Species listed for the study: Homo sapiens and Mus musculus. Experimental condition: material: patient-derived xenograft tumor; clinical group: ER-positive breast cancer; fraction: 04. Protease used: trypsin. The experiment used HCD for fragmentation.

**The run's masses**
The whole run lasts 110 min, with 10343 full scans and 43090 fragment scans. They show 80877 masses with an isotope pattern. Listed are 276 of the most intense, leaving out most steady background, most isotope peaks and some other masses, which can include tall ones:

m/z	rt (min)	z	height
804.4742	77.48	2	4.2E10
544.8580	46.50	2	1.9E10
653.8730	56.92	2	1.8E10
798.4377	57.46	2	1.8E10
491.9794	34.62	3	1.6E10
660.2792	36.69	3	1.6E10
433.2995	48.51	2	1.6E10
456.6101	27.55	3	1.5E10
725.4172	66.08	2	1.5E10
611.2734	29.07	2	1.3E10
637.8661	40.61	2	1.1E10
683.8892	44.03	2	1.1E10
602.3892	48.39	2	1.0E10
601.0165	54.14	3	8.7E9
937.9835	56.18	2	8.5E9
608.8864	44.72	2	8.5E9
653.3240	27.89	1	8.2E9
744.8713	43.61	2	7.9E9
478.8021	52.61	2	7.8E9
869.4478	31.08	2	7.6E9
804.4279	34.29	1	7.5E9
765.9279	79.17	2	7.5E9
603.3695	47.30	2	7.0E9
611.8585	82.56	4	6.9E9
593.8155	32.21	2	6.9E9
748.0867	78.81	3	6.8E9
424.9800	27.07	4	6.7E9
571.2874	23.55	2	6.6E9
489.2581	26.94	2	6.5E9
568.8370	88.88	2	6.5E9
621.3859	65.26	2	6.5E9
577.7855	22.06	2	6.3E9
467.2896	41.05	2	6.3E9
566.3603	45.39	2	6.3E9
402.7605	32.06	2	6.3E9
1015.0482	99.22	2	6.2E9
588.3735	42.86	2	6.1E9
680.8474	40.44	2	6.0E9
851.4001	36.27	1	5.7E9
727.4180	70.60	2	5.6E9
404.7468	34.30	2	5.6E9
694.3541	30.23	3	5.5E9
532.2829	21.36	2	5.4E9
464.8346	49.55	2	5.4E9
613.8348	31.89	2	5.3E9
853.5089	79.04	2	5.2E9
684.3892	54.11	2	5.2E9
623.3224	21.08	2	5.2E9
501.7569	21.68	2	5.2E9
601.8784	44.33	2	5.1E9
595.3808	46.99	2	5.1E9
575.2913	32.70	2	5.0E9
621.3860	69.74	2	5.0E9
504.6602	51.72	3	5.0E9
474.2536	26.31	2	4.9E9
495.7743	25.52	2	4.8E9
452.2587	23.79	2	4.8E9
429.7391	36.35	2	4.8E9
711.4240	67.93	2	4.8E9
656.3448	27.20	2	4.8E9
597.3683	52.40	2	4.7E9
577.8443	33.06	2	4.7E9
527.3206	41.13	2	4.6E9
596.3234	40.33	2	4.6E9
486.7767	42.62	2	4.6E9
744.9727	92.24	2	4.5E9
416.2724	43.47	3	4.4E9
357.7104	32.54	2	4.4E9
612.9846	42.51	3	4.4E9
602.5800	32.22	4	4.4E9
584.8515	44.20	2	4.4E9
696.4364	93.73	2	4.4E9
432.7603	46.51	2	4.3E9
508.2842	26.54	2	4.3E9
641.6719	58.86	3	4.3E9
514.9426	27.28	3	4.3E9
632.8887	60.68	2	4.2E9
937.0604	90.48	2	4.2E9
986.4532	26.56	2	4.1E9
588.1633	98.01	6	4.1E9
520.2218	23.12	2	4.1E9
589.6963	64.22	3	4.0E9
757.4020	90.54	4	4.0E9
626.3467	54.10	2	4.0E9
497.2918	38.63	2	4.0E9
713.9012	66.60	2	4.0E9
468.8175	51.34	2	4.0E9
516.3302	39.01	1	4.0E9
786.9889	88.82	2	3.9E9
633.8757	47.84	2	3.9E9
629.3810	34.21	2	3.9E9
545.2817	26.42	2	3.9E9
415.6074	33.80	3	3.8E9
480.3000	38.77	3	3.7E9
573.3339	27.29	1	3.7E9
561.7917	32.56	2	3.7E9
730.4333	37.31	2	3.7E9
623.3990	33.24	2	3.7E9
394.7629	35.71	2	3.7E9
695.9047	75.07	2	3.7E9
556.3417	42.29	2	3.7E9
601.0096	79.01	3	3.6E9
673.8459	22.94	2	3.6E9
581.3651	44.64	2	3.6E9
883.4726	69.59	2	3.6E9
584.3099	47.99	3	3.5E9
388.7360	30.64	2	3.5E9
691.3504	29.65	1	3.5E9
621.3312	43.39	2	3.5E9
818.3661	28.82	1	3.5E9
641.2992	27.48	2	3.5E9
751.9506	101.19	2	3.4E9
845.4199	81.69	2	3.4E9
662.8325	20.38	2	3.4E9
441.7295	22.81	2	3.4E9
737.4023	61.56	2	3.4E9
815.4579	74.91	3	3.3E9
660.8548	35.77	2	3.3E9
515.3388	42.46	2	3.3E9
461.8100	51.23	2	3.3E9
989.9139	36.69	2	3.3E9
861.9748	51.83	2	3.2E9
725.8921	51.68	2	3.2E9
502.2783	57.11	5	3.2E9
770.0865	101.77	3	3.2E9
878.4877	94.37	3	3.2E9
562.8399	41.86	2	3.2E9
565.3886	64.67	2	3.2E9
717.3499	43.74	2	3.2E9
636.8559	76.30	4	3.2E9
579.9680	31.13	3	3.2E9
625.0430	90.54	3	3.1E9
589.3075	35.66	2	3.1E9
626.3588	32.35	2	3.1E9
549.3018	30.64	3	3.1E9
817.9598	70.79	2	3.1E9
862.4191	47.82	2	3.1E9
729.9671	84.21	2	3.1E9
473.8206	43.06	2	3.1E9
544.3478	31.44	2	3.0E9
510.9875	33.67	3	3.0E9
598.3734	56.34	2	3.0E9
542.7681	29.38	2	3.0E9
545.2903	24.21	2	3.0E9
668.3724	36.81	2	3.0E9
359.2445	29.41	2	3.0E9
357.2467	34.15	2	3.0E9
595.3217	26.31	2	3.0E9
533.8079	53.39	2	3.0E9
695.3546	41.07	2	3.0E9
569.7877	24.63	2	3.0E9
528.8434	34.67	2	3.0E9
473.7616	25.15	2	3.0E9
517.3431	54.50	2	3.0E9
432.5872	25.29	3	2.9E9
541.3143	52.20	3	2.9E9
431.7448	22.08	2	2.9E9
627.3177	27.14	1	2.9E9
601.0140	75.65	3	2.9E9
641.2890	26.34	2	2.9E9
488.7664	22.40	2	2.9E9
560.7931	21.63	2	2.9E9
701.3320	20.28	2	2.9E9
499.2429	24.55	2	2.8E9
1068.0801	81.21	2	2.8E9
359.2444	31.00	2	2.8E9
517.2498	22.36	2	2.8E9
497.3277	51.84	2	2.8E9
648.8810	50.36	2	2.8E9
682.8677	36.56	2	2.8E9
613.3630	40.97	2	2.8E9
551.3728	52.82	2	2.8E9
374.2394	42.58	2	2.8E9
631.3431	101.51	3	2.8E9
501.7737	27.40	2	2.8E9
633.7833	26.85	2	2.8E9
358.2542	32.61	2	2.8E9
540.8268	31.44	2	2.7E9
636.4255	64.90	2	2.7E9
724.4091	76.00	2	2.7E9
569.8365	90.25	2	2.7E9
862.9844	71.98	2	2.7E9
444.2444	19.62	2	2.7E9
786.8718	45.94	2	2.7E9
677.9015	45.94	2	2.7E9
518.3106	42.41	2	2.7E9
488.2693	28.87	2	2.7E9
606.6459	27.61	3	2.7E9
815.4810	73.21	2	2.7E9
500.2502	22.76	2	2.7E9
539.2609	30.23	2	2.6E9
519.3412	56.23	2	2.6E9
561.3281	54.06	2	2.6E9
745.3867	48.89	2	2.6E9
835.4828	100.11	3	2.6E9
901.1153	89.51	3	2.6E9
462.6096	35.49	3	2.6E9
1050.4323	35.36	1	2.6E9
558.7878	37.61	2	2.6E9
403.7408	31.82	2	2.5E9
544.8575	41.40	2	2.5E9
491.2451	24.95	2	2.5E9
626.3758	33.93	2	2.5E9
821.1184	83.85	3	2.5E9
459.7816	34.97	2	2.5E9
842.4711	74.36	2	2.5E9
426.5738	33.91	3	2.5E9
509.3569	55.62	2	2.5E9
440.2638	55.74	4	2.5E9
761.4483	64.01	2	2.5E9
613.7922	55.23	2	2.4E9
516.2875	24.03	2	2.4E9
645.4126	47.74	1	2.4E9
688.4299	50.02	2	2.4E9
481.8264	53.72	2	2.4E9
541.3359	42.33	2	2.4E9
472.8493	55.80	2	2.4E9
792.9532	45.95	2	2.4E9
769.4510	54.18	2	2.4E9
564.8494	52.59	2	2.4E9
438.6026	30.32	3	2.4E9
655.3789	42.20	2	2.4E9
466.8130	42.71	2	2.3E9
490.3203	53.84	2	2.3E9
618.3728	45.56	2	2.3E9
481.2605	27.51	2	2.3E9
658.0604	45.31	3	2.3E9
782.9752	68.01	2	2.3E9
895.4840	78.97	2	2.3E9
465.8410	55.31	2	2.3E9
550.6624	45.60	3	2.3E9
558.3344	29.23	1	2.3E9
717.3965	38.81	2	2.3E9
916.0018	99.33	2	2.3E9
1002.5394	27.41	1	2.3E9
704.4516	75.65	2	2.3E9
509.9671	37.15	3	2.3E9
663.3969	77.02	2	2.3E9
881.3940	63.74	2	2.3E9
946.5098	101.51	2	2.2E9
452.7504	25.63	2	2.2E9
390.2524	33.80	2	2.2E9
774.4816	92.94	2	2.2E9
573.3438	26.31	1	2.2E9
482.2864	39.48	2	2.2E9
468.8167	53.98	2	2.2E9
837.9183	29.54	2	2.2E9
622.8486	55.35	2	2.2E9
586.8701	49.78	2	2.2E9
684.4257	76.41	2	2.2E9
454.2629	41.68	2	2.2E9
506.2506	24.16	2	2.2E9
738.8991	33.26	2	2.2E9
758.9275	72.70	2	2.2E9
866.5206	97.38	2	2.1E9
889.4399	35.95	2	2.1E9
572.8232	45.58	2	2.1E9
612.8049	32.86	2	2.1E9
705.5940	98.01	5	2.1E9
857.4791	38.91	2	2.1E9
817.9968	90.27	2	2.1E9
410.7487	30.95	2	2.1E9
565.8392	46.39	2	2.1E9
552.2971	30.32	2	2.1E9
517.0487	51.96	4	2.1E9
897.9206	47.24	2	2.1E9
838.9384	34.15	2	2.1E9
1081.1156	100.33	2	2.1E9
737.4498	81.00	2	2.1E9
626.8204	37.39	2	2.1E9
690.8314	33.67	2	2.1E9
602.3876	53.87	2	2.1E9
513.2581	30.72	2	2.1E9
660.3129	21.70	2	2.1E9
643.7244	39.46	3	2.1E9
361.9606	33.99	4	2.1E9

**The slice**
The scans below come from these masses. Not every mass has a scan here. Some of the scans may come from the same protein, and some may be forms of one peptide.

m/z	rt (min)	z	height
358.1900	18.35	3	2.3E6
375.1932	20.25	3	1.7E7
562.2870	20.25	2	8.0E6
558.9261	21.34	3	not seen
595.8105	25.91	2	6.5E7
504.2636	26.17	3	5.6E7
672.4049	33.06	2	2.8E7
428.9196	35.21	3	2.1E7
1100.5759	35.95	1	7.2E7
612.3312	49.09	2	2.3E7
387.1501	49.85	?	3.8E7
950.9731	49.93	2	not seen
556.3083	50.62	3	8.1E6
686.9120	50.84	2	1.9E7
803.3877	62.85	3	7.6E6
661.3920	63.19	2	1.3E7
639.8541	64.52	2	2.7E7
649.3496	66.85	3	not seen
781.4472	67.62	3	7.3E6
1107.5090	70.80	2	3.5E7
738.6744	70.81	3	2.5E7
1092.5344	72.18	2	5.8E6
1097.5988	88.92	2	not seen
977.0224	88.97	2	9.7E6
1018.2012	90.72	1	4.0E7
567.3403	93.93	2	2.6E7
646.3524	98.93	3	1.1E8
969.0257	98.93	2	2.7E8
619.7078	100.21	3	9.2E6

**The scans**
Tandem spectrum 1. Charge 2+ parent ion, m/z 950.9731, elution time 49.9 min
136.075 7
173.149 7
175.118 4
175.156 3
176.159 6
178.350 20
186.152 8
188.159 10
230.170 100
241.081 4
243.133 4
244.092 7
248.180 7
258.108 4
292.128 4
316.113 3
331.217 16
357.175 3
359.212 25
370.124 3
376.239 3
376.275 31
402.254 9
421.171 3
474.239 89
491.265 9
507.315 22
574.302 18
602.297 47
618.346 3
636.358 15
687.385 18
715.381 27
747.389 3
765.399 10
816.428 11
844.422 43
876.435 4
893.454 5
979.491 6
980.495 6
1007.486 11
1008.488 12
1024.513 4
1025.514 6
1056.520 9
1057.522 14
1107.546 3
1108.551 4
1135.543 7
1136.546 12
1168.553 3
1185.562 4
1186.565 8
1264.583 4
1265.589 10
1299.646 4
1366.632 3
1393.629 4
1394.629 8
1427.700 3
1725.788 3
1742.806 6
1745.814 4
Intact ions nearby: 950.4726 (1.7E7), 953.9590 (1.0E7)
Marked peaks: 376.275 is y1+, 507.315 is y2+, 636.358 is y3+, 765.399 is y4+, 893.454 is y5+, 1056.520 is y6+, 1185.562 is y7+, 359.212 is b1+, 474.239 is b2+, 602.297 is b3+, 715.381 is b4+, 844.422 is b5+, 1007.486 is b6+, 1135.543 is b7+, 1264.583 is b8+, 1393.629 is b9+, 618.346 is y3-H2O+, 747.389 is y4-H2O+, 876.435 is y5-NH3+, 331.217 is a1+, 574.302 is a3+, 687.385 is a4+, 816.428 is a5+, 979.491 is a6+, 1107.546 is a7+, 243.133 is internal-LE, 244.092 is internal-DQ, 258.108 is internal-QE, 292.128 is internal-YQ, 357.175 is internal-DQL, 421.171 is internal-EYQ, 136.075 is immonium Y, 230.170 is cleaved tag, 980.495 is a6+ isotope, 1008.488 is b6+ isotope, 1057.522 is y6+ isotope, 1108.551 is a7+ isotope, 1136.546 is b7+ isotope, 1186.565 is y7+ isotope, 1265.589 is b8+ isotope, 1394.629 is b9+ isotope
Best match: [TMT6plex]-EDQLEYQEEMK[TMT6plex] isolated at M+1
Chance of being right: 0.99
Alternatives: none close

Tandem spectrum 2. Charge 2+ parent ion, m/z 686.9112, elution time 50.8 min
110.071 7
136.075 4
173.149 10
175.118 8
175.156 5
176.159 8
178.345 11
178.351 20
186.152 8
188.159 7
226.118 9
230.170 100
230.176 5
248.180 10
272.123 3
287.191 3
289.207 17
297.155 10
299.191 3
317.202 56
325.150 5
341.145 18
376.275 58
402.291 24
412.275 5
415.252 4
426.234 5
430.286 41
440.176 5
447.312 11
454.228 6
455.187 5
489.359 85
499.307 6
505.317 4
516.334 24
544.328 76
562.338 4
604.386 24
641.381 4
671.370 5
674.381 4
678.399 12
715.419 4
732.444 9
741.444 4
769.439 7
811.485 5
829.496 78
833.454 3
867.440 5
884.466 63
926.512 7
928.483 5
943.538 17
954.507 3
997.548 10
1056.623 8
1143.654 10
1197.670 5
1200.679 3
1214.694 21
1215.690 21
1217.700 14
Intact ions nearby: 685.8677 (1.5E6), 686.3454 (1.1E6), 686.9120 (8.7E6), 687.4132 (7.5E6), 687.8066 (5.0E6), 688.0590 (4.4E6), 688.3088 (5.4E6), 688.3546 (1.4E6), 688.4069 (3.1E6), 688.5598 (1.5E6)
Marked peaks: 376.275 is y1+, 489.359 is y2+, 604.386 is y3+, 732.444 is y4+, 829.496 is y5+, 415.252 is y5++, 943.538 is y6+, 1056.623 is y7+, 317.202 is b1+, 430.286 is b2+, 544.328 is b3+, 641.381 is b4+, 769.439 is b5+, 884.466 is b6+, 997.548 is b7+, 715.419 is y4-NH3+, 811.485 is y5-H2O+, 926.512 is y6-NH3+, 412.275 is b2-H2O+, 867.440 is b6-NH3+, 289.207 is a1+, 402.291 is a2+, 516.334 is a3+, 741.444 is a5+, 678.399 is precursor-NH3++, 226.118 is internal-PQ, 341.145 is internal-PQD, 454.228 is internal-PQDI, 455.187 is internal-NPQD, 230.170 is cleaved tag
Best match: [TMT6plex]-SLNPQDIK[TMT6plex]
Chance of being right: 0.99
Alternatives: none close

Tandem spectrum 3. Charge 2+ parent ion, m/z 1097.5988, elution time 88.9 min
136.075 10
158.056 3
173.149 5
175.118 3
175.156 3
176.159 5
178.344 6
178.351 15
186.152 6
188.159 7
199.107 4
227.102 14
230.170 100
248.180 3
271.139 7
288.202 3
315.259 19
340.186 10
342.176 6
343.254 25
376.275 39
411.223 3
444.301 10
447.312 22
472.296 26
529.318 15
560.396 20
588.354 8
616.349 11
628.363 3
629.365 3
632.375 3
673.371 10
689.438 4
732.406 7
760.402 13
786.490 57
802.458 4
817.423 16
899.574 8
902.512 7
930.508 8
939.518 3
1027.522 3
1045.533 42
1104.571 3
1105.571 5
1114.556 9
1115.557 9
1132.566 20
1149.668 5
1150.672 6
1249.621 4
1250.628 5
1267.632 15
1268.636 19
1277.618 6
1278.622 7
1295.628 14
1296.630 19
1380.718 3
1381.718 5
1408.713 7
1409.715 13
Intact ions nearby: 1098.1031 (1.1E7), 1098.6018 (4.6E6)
Marked peaks: 376.275 is y1+, 447.312 is y2+, 560.396 is y3+, 689.438 is y4+, 786.490 is y5+, 899.574 is y6+, 1149.668 is y8+, 343.254 is b1+, 472.296 is b2+, 529.318 is b3+, 616.349 is b4+, 673.371 is b5+, 760.402 is b6+, 817.423 is b7+, 930.508 is b8+, 1045.533 is b9+, 1132.566 is b10+, 1295.628 is b11+, 1408.713 is b12+, 1027.522 is b9-H2O+, 1114.556 is b10-H2O+, 1277.618 is b11-H2O+, 315.259 is a1+, 444.301 is a2+, 588.354 is a4+, 732.406 is a6+, 902.512 is a8+, 1104.571 is a10+, 1267.632 is a11+, 1380.718 is a12+, 199.107 is internal-PE-CO, 227.102 is internal-PE, 340.186 is internal-LPE, 411.223 is internal-PELA, 136.075 is immonium Y, 230.170 is cleaved tag, 1115.557 is b10-H2O+ isotope, 1150.672 is y8+ isotope, 1268.636 is a11+ isotope, 1278.622 is b11-H2O+ isotope, 1296.630 is b11+ isotope, 1381.718 is a12+ isotope
Best match: [TMT6plex]-LEGSGSGLDSYLPELAK[TMT6plex]
Chance of being right: 0.99
Alternatives: none close

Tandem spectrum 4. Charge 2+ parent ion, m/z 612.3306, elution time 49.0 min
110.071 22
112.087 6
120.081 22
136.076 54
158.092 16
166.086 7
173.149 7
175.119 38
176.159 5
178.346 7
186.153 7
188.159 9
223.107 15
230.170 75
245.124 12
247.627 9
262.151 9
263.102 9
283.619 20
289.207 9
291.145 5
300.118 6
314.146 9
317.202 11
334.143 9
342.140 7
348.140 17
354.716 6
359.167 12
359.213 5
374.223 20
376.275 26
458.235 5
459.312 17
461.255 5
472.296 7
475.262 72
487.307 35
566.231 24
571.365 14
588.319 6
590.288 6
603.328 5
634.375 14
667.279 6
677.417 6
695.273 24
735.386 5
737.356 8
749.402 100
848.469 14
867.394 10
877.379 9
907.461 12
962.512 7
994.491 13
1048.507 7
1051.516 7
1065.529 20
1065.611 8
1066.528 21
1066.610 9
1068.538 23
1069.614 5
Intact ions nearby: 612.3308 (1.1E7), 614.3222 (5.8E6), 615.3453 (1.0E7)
Marked peaks: 175.119 is y1+, 262.151 is y2+, 475.262 is y4+, 590.288 is y5+, 737.356 is y6+, 907.461 is y8+, 317.202 is b1+, 374.223 is b2+, 487.307 is b3+, 634.375 is b4+, 749.402 is b5+, 848.469 is b6+, 962.512 is b7+, 158.092 is y1-NH3+, 245.124 is y2-NH3+, 359.167 is y3-NH3+, 458.235 is y4-NH3+, 289.207 is a1+, 459.312 is a3+, 603.328 is precursor-H2O++, 263.102 is internal-FD, 112.087 is immonium R-NH3, 120.081 is immonium F, 230.170 is cleaved tag
Best match: [TMT6plex]-SGIFDVNSR
Chance of being right: 0.99
Alternatives: none close

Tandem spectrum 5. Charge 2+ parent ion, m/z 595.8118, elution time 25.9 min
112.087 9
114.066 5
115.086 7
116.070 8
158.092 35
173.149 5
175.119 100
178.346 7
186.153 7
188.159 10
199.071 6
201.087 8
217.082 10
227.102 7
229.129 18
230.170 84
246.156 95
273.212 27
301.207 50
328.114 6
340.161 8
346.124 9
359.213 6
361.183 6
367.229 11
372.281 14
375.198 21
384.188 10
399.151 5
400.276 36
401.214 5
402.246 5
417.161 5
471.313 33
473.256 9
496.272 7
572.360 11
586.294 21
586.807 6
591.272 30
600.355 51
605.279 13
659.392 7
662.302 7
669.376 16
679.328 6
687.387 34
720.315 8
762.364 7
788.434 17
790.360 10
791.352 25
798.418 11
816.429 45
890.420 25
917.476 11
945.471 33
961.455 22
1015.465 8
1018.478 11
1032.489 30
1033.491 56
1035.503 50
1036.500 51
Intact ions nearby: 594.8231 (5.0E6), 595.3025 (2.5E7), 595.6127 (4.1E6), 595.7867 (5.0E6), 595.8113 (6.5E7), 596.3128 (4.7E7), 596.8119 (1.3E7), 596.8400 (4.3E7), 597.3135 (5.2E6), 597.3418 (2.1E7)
Marked peaks: 175.119 is y1+, 246.156 is y2+, 375.198 is y3+, 591.272 is y5+, 720.315 is y6+, 791.352 is y7+, 890.420 is y8+, 301.207 is b1+, 400.276 is b2+, 471.313 is b3+, 600.355 is b4+, 687.387 is b5+, 816.429 is b6+, 945.471 is b7+, 158.092 is y1-NH3+, 229.129 is y2-NH3+, 669.376 is b5-H2O+, 798.418 is b6-H2O+, 273.212 is a1+, 372.281 is a2+, 572.360 is a4+, 659.392 is a5+, 788.434 is a6+, 917.476 is a7+, 586.807 is precursor-H2O++, 199.071 is internal-ES-H2O, 201.087 is internal-AE, 217.082 is internal-ES, 328.114 is internal-ESE-H2O, 346.124 is internal-ESE, 417.161 is internal-AESE, 112.087 is immonium R-NH3, 230.170 is cleaved tag
Best match: [TMT6plex]-AVAESEEAR
Chance of being right: 0.99
Alternatives: none close

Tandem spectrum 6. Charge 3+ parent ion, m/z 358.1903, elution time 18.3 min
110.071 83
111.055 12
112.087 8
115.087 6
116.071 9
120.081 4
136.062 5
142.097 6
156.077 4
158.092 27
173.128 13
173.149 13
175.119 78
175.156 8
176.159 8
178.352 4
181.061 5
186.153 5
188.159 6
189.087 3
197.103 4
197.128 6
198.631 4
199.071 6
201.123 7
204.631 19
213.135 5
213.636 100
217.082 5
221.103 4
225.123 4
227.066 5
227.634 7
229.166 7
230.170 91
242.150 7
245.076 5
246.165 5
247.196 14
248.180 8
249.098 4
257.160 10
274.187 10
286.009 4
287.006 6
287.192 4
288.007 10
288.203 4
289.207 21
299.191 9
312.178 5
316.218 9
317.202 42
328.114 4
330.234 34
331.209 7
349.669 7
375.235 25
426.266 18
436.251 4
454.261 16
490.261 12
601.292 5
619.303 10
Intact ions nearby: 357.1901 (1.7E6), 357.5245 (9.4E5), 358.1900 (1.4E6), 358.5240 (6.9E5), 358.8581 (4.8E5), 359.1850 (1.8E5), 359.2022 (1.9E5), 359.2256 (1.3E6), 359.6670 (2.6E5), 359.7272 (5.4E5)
Marked peaks: 175.119 is y1+, 274.187 is y2+, 375.235 is y3+, 490.261 is y4+, 619.303 is y5+, 317.202 is b1+, 454.261 is b2+, 227.634 is b2++, 349.669 is b4++, 158.092 is y1-NH3+, 257.160 is y2-NH3+, 601.292 is y5-H2O+, 436.251 is b2-H2O+, 289.207 is a1+, 426.266 is a2+, 173.128 is internal-TV-CO, 189.087 is internal-DT-CO, 199.071 is internal-DT-H2O, 201.123 is internal-TV, 217.082 is internal-DT, 227.066 is internal-ED-H2O, 245.076 is internal-ED, 110.071 is immonium H, 112.087 is immonium R-NH3, 230.170 is cleaved tag
Best match: [TMT6plex]-SHEDTVR
Chance of being right: 0.99
Alternatives: none close

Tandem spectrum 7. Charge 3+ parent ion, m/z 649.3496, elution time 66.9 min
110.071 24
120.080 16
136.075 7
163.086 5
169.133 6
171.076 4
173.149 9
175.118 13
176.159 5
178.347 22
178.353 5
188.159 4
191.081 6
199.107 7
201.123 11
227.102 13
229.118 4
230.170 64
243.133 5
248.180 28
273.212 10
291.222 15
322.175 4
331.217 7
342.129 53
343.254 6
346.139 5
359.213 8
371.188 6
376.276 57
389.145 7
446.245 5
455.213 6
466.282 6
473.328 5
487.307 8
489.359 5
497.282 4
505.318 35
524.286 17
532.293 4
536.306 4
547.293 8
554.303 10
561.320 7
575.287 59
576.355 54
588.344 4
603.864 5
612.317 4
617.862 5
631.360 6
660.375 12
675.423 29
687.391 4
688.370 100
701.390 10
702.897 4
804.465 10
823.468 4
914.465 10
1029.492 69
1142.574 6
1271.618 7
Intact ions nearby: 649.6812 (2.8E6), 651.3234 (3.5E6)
Marked peaks: 376.276 is y1+, 505.318 is y2+, 576.355 is y3+, 675.423 is y4+, 804.465 is y5+, 359.213 is b1+, 446.245 is b2+, 575.287 is b3+, 688.370 is b4+, 914.465 is b6+, 1029.492 is b7+, 1142.574 is b8+, 1271.618 is b9+, 487.307 is y2-H2O+, 331.217 is a1+, 547.293 is a3+, 660.375 is a4+, 199.107 is internal-PE-CO, 201.123 is internal-DL-CO, 227.102 is internal-PE, 229.118 is internal-DL, 243.133 is internal-EL, 342.129 is internal-PED, 455.213 is internal-LPED, 230.170 is cleaved tag
Best match: [TMT6plex]-ESELPEDLEVAEK[TMT6plex]
Chance of being right: 0.99
Alternatives: none close

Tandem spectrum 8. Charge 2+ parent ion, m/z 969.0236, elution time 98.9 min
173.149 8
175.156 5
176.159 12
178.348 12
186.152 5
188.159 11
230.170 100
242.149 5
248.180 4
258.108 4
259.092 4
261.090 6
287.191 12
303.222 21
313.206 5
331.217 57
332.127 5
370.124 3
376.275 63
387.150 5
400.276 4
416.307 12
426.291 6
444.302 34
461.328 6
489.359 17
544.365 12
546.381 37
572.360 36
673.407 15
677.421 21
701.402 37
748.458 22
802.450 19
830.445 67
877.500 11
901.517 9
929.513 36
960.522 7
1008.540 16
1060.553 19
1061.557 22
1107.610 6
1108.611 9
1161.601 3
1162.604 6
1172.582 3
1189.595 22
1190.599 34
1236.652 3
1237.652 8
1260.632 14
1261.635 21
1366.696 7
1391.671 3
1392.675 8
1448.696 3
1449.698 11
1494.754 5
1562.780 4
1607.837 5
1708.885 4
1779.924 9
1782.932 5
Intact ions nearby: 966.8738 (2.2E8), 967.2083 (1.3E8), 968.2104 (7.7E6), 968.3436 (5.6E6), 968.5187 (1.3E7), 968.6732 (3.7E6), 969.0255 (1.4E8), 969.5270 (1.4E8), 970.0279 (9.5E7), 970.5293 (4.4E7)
Marked peaks: 376.275 is y1+, 489.359 is y2+, 546.381 is y3+, 677.421 is y4+, 748.458 is y5+, 877.500 is y6+, 1008.540 is y7+, 1107.610 is y8+, 1236.652 is y9+, 331.217 is b1+, 444.302 is b2+, 572.360 is b3+, 701.402 is b4+, 830.445 is b5+, 929.513 is b6+, 1060.553 is b7+, 1189.595 is b8+, 1260.632 is b9+, 1391.671 is b10+, 1448.696 is b11+, 426.291 is b2-H2O+, 303.222 is a1+, 416.307 is a2+, 544.365 is a3+, 673.407 is a4+, 802.450 is a5+, 901.517 is a6+, 1161.601 is a8+, 960.522 is precursor-NH3++, 242.149 is internal-LQ, 258.108 is internal-QE, 259.092 is internal-EE, 261.090 is internal-ME, 332.127 is internal-MEA, 387.150 is internal-QEE, 230.170 is cleaved tag, 1061.557 is b7+ isotope, 1261.635 is b9+ isotope
Best match: [TMT6plex]-TLQEEVMEAMGIK[TMT6plex]
Chance of being right: 0.99
Alternatives: none close

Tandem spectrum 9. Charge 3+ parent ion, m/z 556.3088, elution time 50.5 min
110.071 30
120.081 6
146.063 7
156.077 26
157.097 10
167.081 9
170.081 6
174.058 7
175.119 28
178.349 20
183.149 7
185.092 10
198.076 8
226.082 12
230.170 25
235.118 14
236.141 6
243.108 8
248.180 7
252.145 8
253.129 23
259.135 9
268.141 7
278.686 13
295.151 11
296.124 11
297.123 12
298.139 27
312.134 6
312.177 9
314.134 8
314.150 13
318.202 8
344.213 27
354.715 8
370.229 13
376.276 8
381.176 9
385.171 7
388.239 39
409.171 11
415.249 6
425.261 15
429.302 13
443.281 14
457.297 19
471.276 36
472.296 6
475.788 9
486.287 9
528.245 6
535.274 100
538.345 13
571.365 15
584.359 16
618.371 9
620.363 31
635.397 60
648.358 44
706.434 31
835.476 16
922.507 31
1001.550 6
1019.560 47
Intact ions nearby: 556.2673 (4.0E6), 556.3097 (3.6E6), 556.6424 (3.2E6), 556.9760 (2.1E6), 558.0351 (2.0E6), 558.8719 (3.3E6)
Marked peaks: 175.119 is y1+, 312.177 is y2+, 425.261 is y3+, 538.345 is y4+, 635.397 is y5+, 318.202 is y5++, 706.434 is y6+, 835.476 is y7+, 922.507 is y8+, 1019.560 is y9+, 388.239 is b2+, 535.274 is b3+, 648.358 is b4+, 295.151 is y2-NH3+, 618.371 is y5-NH3+, 1001.550 is y9-H2O+, 370.229 is b2-H2O+, 471.276 is b3-CH4SO+, 584.359 is b4-CH4SO+, 620.363 is a4+, 157.097 is internal-PS-CO, 167.081 is internal-PS-H2O, 185.092 is internal-PS, 296.124 is internal-PSE-H2O, 298.139 is internal-EAP, 314.134 is internal-PSE, 385.171 is internal-PSEA, 110.071 is immonium H, 230.170 is cleaved tag
Best match: [TMT6plex]-GTM[Oxidation]IPSEAPLLHR
Chance of being right: 0.99
Alternatives: none close

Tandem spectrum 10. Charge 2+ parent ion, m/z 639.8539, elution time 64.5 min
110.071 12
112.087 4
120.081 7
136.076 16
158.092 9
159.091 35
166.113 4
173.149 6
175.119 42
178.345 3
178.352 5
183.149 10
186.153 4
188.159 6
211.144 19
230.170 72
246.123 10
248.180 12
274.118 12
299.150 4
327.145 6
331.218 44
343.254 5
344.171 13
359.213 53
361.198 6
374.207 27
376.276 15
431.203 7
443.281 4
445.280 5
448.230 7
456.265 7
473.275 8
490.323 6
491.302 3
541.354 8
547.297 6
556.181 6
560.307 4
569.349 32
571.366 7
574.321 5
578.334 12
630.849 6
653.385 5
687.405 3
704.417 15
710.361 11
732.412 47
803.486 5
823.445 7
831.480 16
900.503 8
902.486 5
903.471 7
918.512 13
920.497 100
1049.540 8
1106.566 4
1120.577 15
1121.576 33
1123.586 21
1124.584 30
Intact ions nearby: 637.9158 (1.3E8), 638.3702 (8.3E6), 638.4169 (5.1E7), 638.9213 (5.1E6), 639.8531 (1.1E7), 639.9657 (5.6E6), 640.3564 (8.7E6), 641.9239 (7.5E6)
Marked peaks: 175.119 is y1+, 361.198 is y2+, 448.230 is y3+, 547.297 is y4+, 710.361 is y5+, 823.445 is y6+, 920.497 is y7+, 359.213 is b1+, 456.265 is b2+, 569.349 is b3+, 732.412 is b4+, 831.480 is b5+, 918.512 is b6+, 158.092 is y1-NH3+, 344.171 is y2-NH3+, 431.203 is y3-NH3+, 902.486 is y7-H2O+, 903.471 is y7-NH3+, 900.503 is b6-H2O+, 331.218 is a1+, 541.354 is a3+, 704.417 is a4+, 803.486 is a5+, 630.849 is precursor-H2O++, 183.149 is internal-PL-CO, 211.144 is internal-PL, 246.123 is internal-SW-CO, 274.118 is internal-SW, 374.207 is internal-PLY, 473.275 is internal-PLYV, 560.307 is internal-PLYVS, 112.087 is immonium R-NH3, 136.076 is immonium Y, 159.091 is immonium W, 230.170 is cleaved tag
Best match: [TMT6plex]-EPLYVSWR
Chance of being right: 0.99
Alternatives: none close

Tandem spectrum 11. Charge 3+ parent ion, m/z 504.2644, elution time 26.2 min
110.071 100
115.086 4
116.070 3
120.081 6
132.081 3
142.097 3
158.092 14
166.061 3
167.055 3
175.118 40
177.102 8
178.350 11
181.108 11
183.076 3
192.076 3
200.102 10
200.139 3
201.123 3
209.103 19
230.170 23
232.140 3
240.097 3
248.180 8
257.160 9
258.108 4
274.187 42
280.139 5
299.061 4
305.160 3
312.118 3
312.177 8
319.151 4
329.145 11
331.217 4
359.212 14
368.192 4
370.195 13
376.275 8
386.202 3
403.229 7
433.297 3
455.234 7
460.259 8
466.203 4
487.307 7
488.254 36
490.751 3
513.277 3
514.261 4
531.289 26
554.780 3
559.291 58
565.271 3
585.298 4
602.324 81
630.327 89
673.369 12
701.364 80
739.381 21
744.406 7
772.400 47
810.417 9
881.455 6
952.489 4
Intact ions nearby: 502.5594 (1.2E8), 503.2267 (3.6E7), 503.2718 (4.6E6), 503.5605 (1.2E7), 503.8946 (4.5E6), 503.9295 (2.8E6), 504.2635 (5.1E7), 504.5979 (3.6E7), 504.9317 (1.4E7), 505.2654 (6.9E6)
Marked peaks: 175.118 is y1+, 274.187 is y2+, 403.229 is y3+, 531.289 is y4+, 602.324 is y5+, 739.381 is y6+, 370.195 is y6++, 810.417 is y7+, 881.455 is y8+, 952.489 is y9+, 359.212 is b1+, 488.254 is b2+, 559.291 is b3+, 630.327 is b4+, 701.364 is b5+, 772.400 is b6+, 455.234 is b7++, 490.751 is b8++, 554.780 is b9++, 158.092 is y1-NH3+, 257.160 is y2-NH3+, 386.202 is y3-NH3+, 513.277 is y4-H2O+, 514.261 is y4-NH3+, 585.298 is y5-NH3+, 331.217 is a1+, 460.259 is a2+, 673.369 is a5+, 744.406 is a6+, 181.108 is internal-AH-CO, 200.102 is internal-AQ, 209.103 is internal-AH, 240.097 is internal-QE-H2O, 258.108 is internal-QE, 280.139 is internal-AAH, 329.145 is internal-AQE, 466.203 is internal-HAQE, 110.071 is immonium H, 230.170 is cleaved tag
Best match: [TMT6plex]-EEAAAAHAQEVR
Chance of being right: 0.99
Alternatives: none close

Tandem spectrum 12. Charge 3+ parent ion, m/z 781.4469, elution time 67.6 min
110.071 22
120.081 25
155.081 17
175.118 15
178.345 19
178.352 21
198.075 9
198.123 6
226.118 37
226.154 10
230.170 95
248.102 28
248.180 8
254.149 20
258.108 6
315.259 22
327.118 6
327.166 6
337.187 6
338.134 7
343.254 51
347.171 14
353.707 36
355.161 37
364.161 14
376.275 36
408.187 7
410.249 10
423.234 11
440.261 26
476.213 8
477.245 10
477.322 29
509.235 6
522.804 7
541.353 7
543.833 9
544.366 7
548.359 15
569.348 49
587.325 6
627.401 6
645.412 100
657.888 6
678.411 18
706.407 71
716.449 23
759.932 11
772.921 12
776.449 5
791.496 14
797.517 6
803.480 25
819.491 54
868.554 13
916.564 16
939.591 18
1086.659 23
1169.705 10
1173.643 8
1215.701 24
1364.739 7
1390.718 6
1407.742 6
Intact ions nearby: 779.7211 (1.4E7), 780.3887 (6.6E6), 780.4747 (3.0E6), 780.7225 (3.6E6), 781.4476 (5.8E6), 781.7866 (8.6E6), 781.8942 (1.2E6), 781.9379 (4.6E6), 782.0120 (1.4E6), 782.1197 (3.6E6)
Marked peaks: 376.275 is y1+, 477.322 is y2+, 548.359 is y3+, 645.412 is y4+, 716.449 is y5+, 803.480 is y6+, 916.564 is y7+, 1169.705 is y10+, 343.254 is b1+, 569.348 is b3+, 706.407 is b4+, 353.707 is b4++, 819.491 is b5+, 410.249 is b5++, 522.804 is b7++, 1173.643 is b8+, 587.325 is b8++, 627.401 is y4-H2O+, 315.259 is a1+, 541.353 is a3+, 678.411 is a4+, 791.496 is a5+, 155.081 is internal-PG, 198.123 is internal-PQ-CO, 226.118 is internal-PQ, 254.149 is internal-PGV, 258.108 is internal-QE, 327.166 is internal-SAPA, 355.161 is internal-PQE, 364.161 is internal-PEH, 477.245 is internal-PEHL, 509.235 is internal-PQEPG, 110.071 is immonium H, 230.170 is cleaved tag
Best match: [TMT6plex]-IPEHLPQEPGVLSAPATK[TMT6plex]
Chance of being right: 0.90
Alternatives: none close

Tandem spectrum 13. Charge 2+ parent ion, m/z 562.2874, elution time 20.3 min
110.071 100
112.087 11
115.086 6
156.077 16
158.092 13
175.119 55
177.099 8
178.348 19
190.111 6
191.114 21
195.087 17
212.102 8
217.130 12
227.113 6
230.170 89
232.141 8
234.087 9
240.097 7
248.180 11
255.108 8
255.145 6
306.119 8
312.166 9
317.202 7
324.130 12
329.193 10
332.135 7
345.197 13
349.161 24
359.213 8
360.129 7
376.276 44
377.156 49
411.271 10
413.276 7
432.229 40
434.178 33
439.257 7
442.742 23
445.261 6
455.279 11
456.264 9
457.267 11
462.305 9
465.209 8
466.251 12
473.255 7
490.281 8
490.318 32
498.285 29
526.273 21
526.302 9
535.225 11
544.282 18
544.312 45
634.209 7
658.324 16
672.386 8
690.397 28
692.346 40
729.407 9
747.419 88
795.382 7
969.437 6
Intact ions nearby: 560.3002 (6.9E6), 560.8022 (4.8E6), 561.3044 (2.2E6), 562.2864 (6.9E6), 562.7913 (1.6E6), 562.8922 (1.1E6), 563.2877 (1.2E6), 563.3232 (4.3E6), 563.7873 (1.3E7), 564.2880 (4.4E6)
Marked peaks: 175.119 is y1+, 232.141 is y2+, 329.193 is y3+, 466.251 is y4+, 692.346 is y6+, 317.202 is b1+, 432.229 is b2+, 658.324 is b4+, 795.382 is b5+, 158.092 is y1-NH3+, 312.166 is y3-NH3+, 110.071 is immonium H, 112.087 is immonium R-NH3, 230.170 is cleaved tag
Best match: [TMT6plex]-SDPEHPGR
Chance of being right: 0.98
Alternatives: none close

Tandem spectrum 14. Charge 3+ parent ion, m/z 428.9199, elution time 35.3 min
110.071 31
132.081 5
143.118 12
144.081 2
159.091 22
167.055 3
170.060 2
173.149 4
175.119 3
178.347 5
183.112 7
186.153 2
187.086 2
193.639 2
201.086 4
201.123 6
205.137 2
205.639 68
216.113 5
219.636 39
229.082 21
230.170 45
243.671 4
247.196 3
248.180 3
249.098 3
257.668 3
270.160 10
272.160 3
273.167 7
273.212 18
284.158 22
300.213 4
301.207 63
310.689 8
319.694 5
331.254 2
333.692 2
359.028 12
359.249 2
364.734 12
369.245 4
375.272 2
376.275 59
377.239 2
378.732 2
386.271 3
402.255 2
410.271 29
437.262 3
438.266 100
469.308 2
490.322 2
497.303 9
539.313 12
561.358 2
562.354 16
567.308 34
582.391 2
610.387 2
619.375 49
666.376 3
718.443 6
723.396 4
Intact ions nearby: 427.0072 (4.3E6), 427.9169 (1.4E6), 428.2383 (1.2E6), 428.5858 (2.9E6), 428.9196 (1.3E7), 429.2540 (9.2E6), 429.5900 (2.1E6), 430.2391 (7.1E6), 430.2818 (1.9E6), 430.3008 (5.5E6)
Marked peaks: 376.275 is y1+, 562.354 is y2+, 619.375 is y3+, 718.443 is y4+, 301.207 is b1+, 438.266 is b2+, 219.636 is b2++, 567.308 is b3+, 284.158 is b3++, 666.376 is b4+, 333.692 is b4++, 723.396 is b5+, 359.249 is y1-NH3+, 273.167 is y2-NH3++, 273.212 is a1+, 410.271 is a2+, 539.313 is a3+, 110.071 is immonium H, 159.091 is immonium W, 230.170 is cleaved tag
Best match: [TMT6plex]-AHEVGWK[TMT6plex]
Chance of being right: 0.99
Alternatives: none close

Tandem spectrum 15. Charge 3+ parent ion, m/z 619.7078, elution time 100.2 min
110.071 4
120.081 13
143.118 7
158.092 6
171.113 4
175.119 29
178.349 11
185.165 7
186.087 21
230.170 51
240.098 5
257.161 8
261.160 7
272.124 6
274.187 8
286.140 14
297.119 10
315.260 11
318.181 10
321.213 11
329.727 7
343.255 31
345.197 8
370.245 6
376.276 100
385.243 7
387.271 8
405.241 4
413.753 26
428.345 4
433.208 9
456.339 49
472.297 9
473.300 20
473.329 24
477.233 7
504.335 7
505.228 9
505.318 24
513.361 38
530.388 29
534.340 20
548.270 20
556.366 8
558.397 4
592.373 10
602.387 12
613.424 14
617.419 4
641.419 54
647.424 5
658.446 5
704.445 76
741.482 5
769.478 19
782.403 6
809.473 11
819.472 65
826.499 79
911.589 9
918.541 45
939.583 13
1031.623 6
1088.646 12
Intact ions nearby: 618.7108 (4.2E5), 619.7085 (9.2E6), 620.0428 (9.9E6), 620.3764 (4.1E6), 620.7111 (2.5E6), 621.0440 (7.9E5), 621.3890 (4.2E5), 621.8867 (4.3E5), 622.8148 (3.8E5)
Marked peaks: 175.119 is y1+, 274.187 is y2+, 387.271 is y3+, 534.340 is y4+, 647.424 is y5+, 704.445 is y6+, 819.472 is y7+, 918.541 is y8+, 1031.623 is y9+, 1088.646 is y10+, 343.255 is b1+, 456.339 is b2+, 513.361 is b3+, 641.419 is b4+, 769.478 is b5+, 826.499 is b6+, 939.583 is b7+, 158.092 is y1-NH3+, 257.161 is y2-NH3+, 370.245 is y3-NH3+, 809.473 is b6-NH3+, 315.260 is a1+, 428.345 is a2+, 613.424 is a4+, 741.482 is a5+, 911.589 is a7+, 143.118 is internal-IG-CO, 171.113 is internal-IG, 186.087 is internal-GQ, 261.160 is internal-LF, 272.124 is internal-VDG, 286.140 is internal-DGL, 318.181 is internal-GLF, 433.208 is internal-DGLF, 120.081 is immonium F, 230.170 is cleaved tag
Best match: [TMT6plex]-LIGQQGLVDGLFLVR
Chance of being right: 0.99
Alternatives: none close

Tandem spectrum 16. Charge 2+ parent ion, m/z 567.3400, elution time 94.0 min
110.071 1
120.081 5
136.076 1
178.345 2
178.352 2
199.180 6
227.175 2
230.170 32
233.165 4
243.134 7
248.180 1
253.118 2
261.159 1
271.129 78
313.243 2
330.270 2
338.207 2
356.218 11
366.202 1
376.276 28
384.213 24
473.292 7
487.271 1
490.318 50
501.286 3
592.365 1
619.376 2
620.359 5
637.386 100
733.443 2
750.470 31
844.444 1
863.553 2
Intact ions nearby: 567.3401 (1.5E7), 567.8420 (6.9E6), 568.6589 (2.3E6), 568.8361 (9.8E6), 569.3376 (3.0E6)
Marked peaks: no ion series assigned
Best match: not identified

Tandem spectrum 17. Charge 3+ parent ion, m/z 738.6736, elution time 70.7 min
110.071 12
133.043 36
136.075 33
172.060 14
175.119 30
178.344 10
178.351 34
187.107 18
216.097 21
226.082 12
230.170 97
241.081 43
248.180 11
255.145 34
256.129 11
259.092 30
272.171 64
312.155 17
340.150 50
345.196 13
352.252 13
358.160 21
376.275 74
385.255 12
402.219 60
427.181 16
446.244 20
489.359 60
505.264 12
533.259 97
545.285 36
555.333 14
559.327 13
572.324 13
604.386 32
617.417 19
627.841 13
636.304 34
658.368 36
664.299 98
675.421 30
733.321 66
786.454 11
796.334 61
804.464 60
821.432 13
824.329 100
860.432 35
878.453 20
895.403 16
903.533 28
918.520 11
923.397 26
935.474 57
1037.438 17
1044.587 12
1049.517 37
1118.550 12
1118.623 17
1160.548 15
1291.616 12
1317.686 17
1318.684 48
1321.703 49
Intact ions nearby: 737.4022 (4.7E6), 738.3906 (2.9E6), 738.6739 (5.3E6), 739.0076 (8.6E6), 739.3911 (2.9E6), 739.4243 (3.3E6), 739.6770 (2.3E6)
Marked peaks: 175.119 is y1+, 272.171 is y2+, 385.255 is y3+, 545.285 is y4+, 658.368 is y5+, 821.432 is y6+, 878.453 is y7+, 935.474 is y8+, 1049.517 is y9+, 1291.616 is y11+, 402.219 is b2+, 533.259 is b3+, 664.299 is b4+, 824.329 is b5+, 923.397 is b6+, 1037.438 is b7+, 255.145 is y2-NH3+, 1160.548 is y10-NH3+, 505.264 is a3+, 636.304 is a4+, 796.334 is a5+, 895.403 is a6+, 133.043 is immonium C(cam), 136.075 is immonium Y, 230.170 is cleaved tag
Best match: [TMT6plex]-GDMMC[Carbamidomethyl]VNQNGGYLC[Carbamidomethyl]IPR
Chance of being right: 0.99
Alternatives: none close

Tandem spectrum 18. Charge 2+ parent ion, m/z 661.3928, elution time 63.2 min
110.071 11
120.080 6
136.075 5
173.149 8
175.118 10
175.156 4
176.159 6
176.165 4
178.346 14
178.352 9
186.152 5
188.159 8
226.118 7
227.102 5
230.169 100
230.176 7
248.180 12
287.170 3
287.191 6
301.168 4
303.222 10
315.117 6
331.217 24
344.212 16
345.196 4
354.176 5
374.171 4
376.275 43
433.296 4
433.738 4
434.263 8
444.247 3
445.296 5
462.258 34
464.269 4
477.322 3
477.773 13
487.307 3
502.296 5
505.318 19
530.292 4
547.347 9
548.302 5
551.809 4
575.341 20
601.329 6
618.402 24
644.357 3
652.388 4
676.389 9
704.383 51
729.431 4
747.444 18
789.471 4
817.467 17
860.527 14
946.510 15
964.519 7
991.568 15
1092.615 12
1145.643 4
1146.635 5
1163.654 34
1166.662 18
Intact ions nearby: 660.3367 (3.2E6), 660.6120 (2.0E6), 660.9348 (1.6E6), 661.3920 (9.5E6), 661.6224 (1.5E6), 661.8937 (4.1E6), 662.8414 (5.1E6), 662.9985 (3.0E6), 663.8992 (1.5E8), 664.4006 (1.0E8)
Marked peaks: 376.275 is y1+, 505.318 is y2+, 618.402 is y3+, 747.444 is y4+, 860.527 is y5+, 991.568 is y6+, 331.217 is b1+, 462.258 is b2+, 575.341 is b3+, 704.383 is b4+, 817.467 is b5+, 946.510 is b6+, 487.307 is y2-H2O+, 729.431 is y4-H2O+, 444.247 is b2-H2O+, 303.222 is a1+, 434.263 is a2+, 547.347 is a3+, 676.389 is a4+, 789.471 is a5+, 652.388 is precursor-H2O++, 374.171 is internal-MLE, 230.169 is cleaved tag
Best match: [TMT6plex]-TMLELEK[TMT6plex]
Chance of being right: 0.99
Alternatives: none close

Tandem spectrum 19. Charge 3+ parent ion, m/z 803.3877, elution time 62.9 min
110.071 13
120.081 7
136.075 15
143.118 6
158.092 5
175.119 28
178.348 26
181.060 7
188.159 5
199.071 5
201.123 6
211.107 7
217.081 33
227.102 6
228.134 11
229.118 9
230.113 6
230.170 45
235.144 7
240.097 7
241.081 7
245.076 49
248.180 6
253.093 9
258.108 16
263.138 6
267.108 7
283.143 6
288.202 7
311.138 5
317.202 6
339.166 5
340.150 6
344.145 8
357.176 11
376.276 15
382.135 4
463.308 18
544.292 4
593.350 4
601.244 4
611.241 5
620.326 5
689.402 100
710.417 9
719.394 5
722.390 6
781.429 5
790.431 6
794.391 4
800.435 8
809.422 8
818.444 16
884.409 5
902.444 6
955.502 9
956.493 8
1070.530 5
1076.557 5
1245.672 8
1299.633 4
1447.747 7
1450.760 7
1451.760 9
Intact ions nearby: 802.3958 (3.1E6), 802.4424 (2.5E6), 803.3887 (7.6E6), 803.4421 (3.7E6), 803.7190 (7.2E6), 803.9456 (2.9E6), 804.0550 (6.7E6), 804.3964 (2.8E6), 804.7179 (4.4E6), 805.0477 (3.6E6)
Marked peaks: 376.276 is y1+, 463.308 is y2+, 689.402 is y4+, 818.444 is y5+, 955.502 is y6+, 1070.530 is y7+, 1299.633 is y10+, 245.076 is b2+, 344.145 is b3+, 601.244 is b5+, 800.435 is y5-H2O+, 217.081 is a2+, 201.123 is internal-EV-CO, 211.107 is internal-EV-H2O, 227.102 is internal-EP, 228.134 is internal-VQ, 229.118 is internal-EV, 230.113 is internal-SAA, 235.144 is internal-VY-CO, 240.097 is internal-QE-H2O, 253.093 is internal-DH, 258.108 is internal-QE, 263.138 is internal-VY, 267.108 is internal-HE, 283.143 is internal-YF-CO, 311.138 is internal-YF, 339.166 is internal-EVQ-H2O, 357.176 is internal-EVQ, 382.135 is internal-DHE, 110.071 is immonium H, 120.081 is immonium F, 136.075 is immonium Y, 230.170 is cleaved tag
Best match: DEVQEVVYFSAADHEPESK[TMT6plex]
Chance of being right: 0.99
Alternatives: none close

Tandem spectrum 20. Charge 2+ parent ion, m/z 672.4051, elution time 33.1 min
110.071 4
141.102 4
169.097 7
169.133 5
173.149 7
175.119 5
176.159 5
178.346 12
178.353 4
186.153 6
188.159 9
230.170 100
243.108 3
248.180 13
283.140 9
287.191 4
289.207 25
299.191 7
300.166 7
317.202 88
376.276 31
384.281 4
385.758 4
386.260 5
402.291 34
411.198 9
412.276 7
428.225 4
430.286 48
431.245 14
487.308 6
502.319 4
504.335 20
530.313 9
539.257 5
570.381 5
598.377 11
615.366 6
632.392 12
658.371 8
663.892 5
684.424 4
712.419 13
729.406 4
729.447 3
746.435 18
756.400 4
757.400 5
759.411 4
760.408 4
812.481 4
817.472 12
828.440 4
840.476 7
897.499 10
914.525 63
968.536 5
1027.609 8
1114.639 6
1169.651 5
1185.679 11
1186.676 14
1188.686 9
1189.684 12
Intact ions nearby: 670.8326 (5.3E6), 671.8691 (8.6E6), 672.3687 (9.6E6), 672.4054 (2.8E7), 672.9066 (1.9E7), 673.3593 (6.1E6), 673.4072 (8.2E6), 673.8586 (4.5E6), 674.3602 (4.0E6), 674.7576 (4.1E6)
Marked peaks: 376.276 is y1+, 504.335 is y2+, 632.392 is y3+, 746.435 is y4+, 817.472 is y5+, 914.525 is y6+, 1027.609 is y7+, 317.202 is b1+, 430.286 is b2+, 598.377 is b4+, 712.419 is b5+, 840.476 is b6+, 968.536 is b7+, 487.308 is y2-NH3+, 615.366 is y3-NH3+, 729.406 is y4-NH3+, 897.499 is y6-NH3+, 412.276 is b2-H2O+, 289.207 is a1+, 402.291 is a2+, 570.381 is a4+, 684.424 is a5+, 812.481 is a6+, 663.892 is precursor-NH3++, 141.102 is internal-PA-CO, 169.097 is internal-PA, 243.108 is internal-NQ, 283.140 is internal-PAN, 411.198 is internal-PANQ, 539.257 is internal-PANQQ, 230.170 is cleaved tag
Best match: [TMT6plex]-SLPANQQK[TMT6plex]
Chance of being right: 0.99
Alternatives: none close

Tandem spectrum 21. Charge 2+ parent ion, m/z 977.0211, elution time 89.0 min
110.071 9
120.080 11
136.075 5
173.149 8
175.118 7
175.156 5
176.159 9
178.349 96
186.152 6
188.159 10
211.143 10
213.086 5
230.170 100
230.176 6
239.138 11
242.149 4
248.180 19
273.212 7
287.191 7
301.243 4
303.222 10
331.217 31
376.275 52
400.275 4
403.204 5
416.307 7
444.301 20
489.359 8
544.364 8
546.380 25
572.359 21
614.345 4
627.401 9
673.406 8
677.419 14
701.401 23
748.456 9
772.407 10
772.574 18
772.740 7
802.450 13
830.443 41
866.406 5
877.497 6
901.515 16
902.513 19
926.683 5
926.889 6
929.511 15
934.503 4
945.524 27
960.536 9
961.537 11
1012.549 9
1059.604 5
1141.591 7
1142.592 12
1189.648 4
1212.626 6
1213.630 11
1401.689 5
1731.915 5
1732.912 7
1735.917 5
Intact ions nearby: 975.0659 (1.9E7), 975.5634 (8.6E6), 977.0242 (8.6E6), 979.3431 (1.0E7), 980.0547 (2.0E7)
Relative to scan 8, this peptide measures about 16.00 Da heavier. Shared peaks include that scan's b5+, b6+, y1+, y2+, y3+, y4+, y5+ and y6+.
Marked peaks: 376.275 is y1+, 489.359 is y2+, 546.380 is y3+, 677.419 is y4+, 748.456 is y5+, 877.497 is y6+, 331.217 is b1+, 444.301 is b2+, 572.359 is b3+, 701.401 is b4+, 830.443 is b5+, 929.511 is b6+, 960.536 is y7-CH4SO+, 1059.604 is y8-CH4SO+, 1012.549 is b7-CH4SO+, 1141.591 is b8-CH4SO+, 1212.626 is b9-CH4SO+, 303.222 is a1+, 416.307 is a2+, 544.364 is a3+, 673.406 is a4+, 802.450 is a5+, 901.515 is a6+, 230.170 is cleaved tag, 961.537 is y7-CH4SO+ isotope
Best match: [TMT6plex]-TLQEEVM[Oxidation]EAMGIK[TMT6plex]
Chance of being right: 0.99
Alternatives: none close

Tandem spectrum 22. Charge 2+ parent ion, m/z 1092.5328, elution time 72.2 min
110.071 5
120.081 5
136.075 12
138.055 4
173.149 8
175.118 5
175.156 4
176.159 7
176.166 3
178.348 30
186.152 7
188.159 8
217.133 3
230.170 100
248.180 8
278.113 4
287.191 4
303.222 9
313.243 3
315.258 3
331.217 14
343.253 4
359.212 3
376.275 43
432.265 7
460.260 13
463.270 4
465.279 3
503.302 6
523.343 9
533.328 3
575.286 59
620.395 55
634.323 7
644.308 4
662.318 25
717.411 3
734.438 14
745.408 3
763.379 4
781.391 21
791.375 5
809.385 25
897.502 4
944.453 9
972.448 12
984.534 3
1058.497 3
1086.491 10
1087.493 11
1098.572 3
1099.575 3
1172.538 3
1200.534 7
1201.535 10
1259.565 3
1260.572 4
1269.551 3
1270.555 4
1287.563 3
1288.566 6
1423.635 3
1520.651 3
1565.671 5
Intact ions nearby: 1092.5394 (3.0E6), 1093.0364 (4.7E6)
Marked peaks: 376.275 is y1+, 523.343 is y2+, 620.395 is y3+, 734.438 is y4+, 897.502 is y5+, 984.534 is y6+, 1098.572 is y7+, 331.217 is b1+, 460.260 is b2+, 575.286 is b3+, 662.318 is b4+, 809.385 is b5+, 972.448 is b6+, 1086.491 is b7+, 1200.534 is b8+, 1287.563 is b9+, 717.411 is y4-NH3+, 644.308 is b4-H2O+, 791.375 is b5-H2O+, 1269.551 is b9-H2O+, 303.222 is a1+, 432.265 is a2+, 634.323 is a4+, 781.391 is a5+, 944.453 is a6+, 1058.497 is a7+, 1172.538 is a8+, 1259.565 is a9+, 278.113 is internal-YN, 120.081 is immonium F, 136.075 is immonium Y, 230.170 is cleaved tag, 1087.493 is b7+ isotope, 1099.575 is y7+ isotope, 1201.535 is b8+ isotope, 1260.572 is a9+ isotope, 1270.555 is b9-H2O+ isotope
Best match: [TMT6plex]-TEDSFYNNSYNPFK[TMT6plex]
Chance of being right: 0.99
Alternatives: none close

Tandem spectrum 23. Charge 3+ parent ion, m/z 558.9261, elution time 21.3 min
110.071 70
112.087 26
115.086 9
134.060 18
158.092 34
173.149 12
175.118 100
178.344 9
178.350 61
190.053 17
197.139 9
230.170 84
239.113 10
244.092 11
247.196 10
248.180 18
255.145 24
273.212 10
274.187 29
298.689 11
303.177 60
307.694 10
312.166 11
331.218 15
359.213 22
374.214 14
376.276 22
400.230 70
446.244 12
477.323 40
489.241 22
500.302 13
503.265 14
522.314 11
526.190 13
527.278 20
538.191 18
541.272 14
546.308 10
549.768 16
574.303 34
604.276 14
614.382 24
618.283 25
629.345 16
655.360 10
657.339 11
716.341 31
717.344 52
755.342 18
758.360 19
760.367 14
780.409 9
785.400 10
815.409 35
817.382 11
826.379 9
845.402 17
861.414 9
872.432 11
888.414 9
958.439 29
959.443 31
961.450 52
Marked peaks: 175.118 is y1+, 303.177 is y2+, 374.214 is y3+, 489.241 is y4+, 618.283 is y5+, 755.342 is y6+, 826.379 is y7+, 331.218 is b1+, 446.244 is b2+, 503.265 is b3+, 574.303 is b4+, 158.092 is y1-NH3+, 657.339 is b5-CH4SO+, 785.400 is b6-CH4SO+, 546.308 is a4+, 244.092 is internal-DGA, 110.071 is immonium H, 112.087 is immonium R-NH3, 230.170 is cleaved tag
Best match: [TMT6plex]-TDGAM[Oxidation]QAHEDAQR
Chance of being right: 0.99
Alternatives: none close

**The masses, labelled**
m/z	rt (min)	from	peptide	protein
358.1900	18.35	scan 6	[TMT6plex]-SHEDTVR	CROCC
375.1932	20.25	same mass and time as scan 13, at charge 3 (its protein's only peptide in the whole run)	[TMT6plex]-SDPEHPGR	MIB2 (rests on one peptide)
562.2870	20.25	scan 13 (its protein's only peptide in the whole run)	[TMT6plex]-SDPEHPGR	MIB2 (rests on one peptide)
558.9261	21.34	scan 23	[TMT6plex]-TDGAM[Oxidation]QAHEDAQR	CROCC
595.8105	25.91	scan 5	[TMT6plex]-AVAESEEAR	CROCC
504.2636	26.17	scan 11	[TMT6plex]-EEAAAAHAQEVR	CROCC
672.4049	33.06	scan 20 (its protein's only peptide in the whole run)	[TMT6plex]-SLPANQQK[TMT6plex]	CARNMT1 (rests on one peptide)
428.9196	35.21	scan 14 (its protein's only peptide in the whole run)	[TMT6plex]-AHEVGWK[TMT6plex]	Rpl13a (rests on one peptide)
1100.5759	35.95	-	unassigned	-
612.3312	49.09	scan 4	[TMT6plex]-SGIFDVNSR	DENND4C
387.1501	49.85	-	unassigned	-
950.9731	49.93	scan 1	[TMT6plex]-EDQLEYQEEMK[TMT6plex] isolated at M+1	DOCK9
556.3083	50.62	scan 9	[TMT6plex]-GTM[Oxidation]IPSEAPLLHR	MRPL24
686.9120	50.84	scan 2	[TMT6plex]-SLNPQDIK[TMT6plex]	EHBP1
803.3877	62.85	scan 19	DEVQEVVYFSAADHEPESK[TMT6plex]	SCRN1
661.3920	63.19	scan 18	[TMT6plex]-TMLELEK[TMT6plex]	SCRN1
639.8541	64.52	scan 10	[TMT6plex]-EPLYVSWR	DENND4C
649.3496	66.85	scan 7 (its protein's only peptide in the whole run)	[TMT6plex]-ESELPEDLEVAEK[TMT6plex]	Ubr2 (rests on one peptide)
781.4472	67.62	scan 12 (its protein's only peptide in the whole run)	[TMT6plex]-IPEHLPQEPGVLSAPATK[TMT6plex]	AFF3 (rests on one peptide)
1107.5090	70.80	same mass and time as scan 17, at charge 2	[TMT6plex]-GDMMC[Carbamidomethyl]VNQNGGYLC[Carbamidomethyl]IPR	Fbln5
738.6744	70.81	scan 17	[TMT6plex]-GDMMC[Carbamidomethyl]VNQNGGYLC[Carbamidomethyl]IPR	Fbln5
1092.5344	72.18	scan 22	[TMT6plex]-TEDSFYNNSYNPFK[TMT6plex]	EHBP1
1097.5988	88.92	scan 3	[TMT6plex]-LEGSGSGLDSYLPELAK[TMT6plex]	DOCK9
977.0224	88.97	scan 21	[TMT6plex]-TLQEEVM[Oxidation]EAMGIK[TMT6plex]	MRPL24
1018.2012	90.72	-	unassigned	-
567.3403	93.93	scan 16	unassigned	-
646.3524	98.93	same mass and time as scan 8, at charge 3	[TMT6plex]-TLQEEVMEAMGIK[TMT6plex]	MRPL24
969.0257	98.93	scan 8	[TMT6plex]-TLQEEVMEAMGIK[TMT6plex]	MRPL24
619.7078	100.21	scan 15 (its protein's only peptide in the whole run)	[TMT6plex]-LIGQQGLVDGLFLVR	GRB7 (rests on one peptide)

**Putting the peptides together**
- Scans 1 and 3: 2 peptides of Dedicator of cytokinesis protein 9 (DOCK9, Q9BZ29, Homo sapiens). These scans cover residues 305-321 and 2040-2050 of its 2069 residues.
- Scans 2 and 22: 2 peptides of EH domain-binding protein 1 (EHBP1, Q8NDI1, Homo sapiens). These scans cover residues 299-312 and 494-501 of its 1231 residues.
- Scans 4 and 10: 2 peptides of DENN domain-containing protein 4C (DENND4C, Q5VZ89, Homo sapiens). These scans cover residues 989-997 and 1783-1790 of its 1909 residues.
- Scans 5, 6, 11 and 23: 4 peptides of Rootletin (CROCC, Q5TZA2, Homo sapiens). These scans cover residues 577-589, 1125-1136, 1559-1567 and 1892-1898 of its 2017 residues.
- Scans 8, 9 and 21: 2 peptides of Large ribosomal subunit protein uL24m (MRPL24, Q96A35, Homo sapiens). These scans cover residues 106-118 and 193-205 of its 216 residues.
- Scans 18 and 19: 2 peptides of Secernin-1 (SCRN1, Q12765, Homo sapiens). These scans cover residues 33-51 and 371-377 of its 414 residues.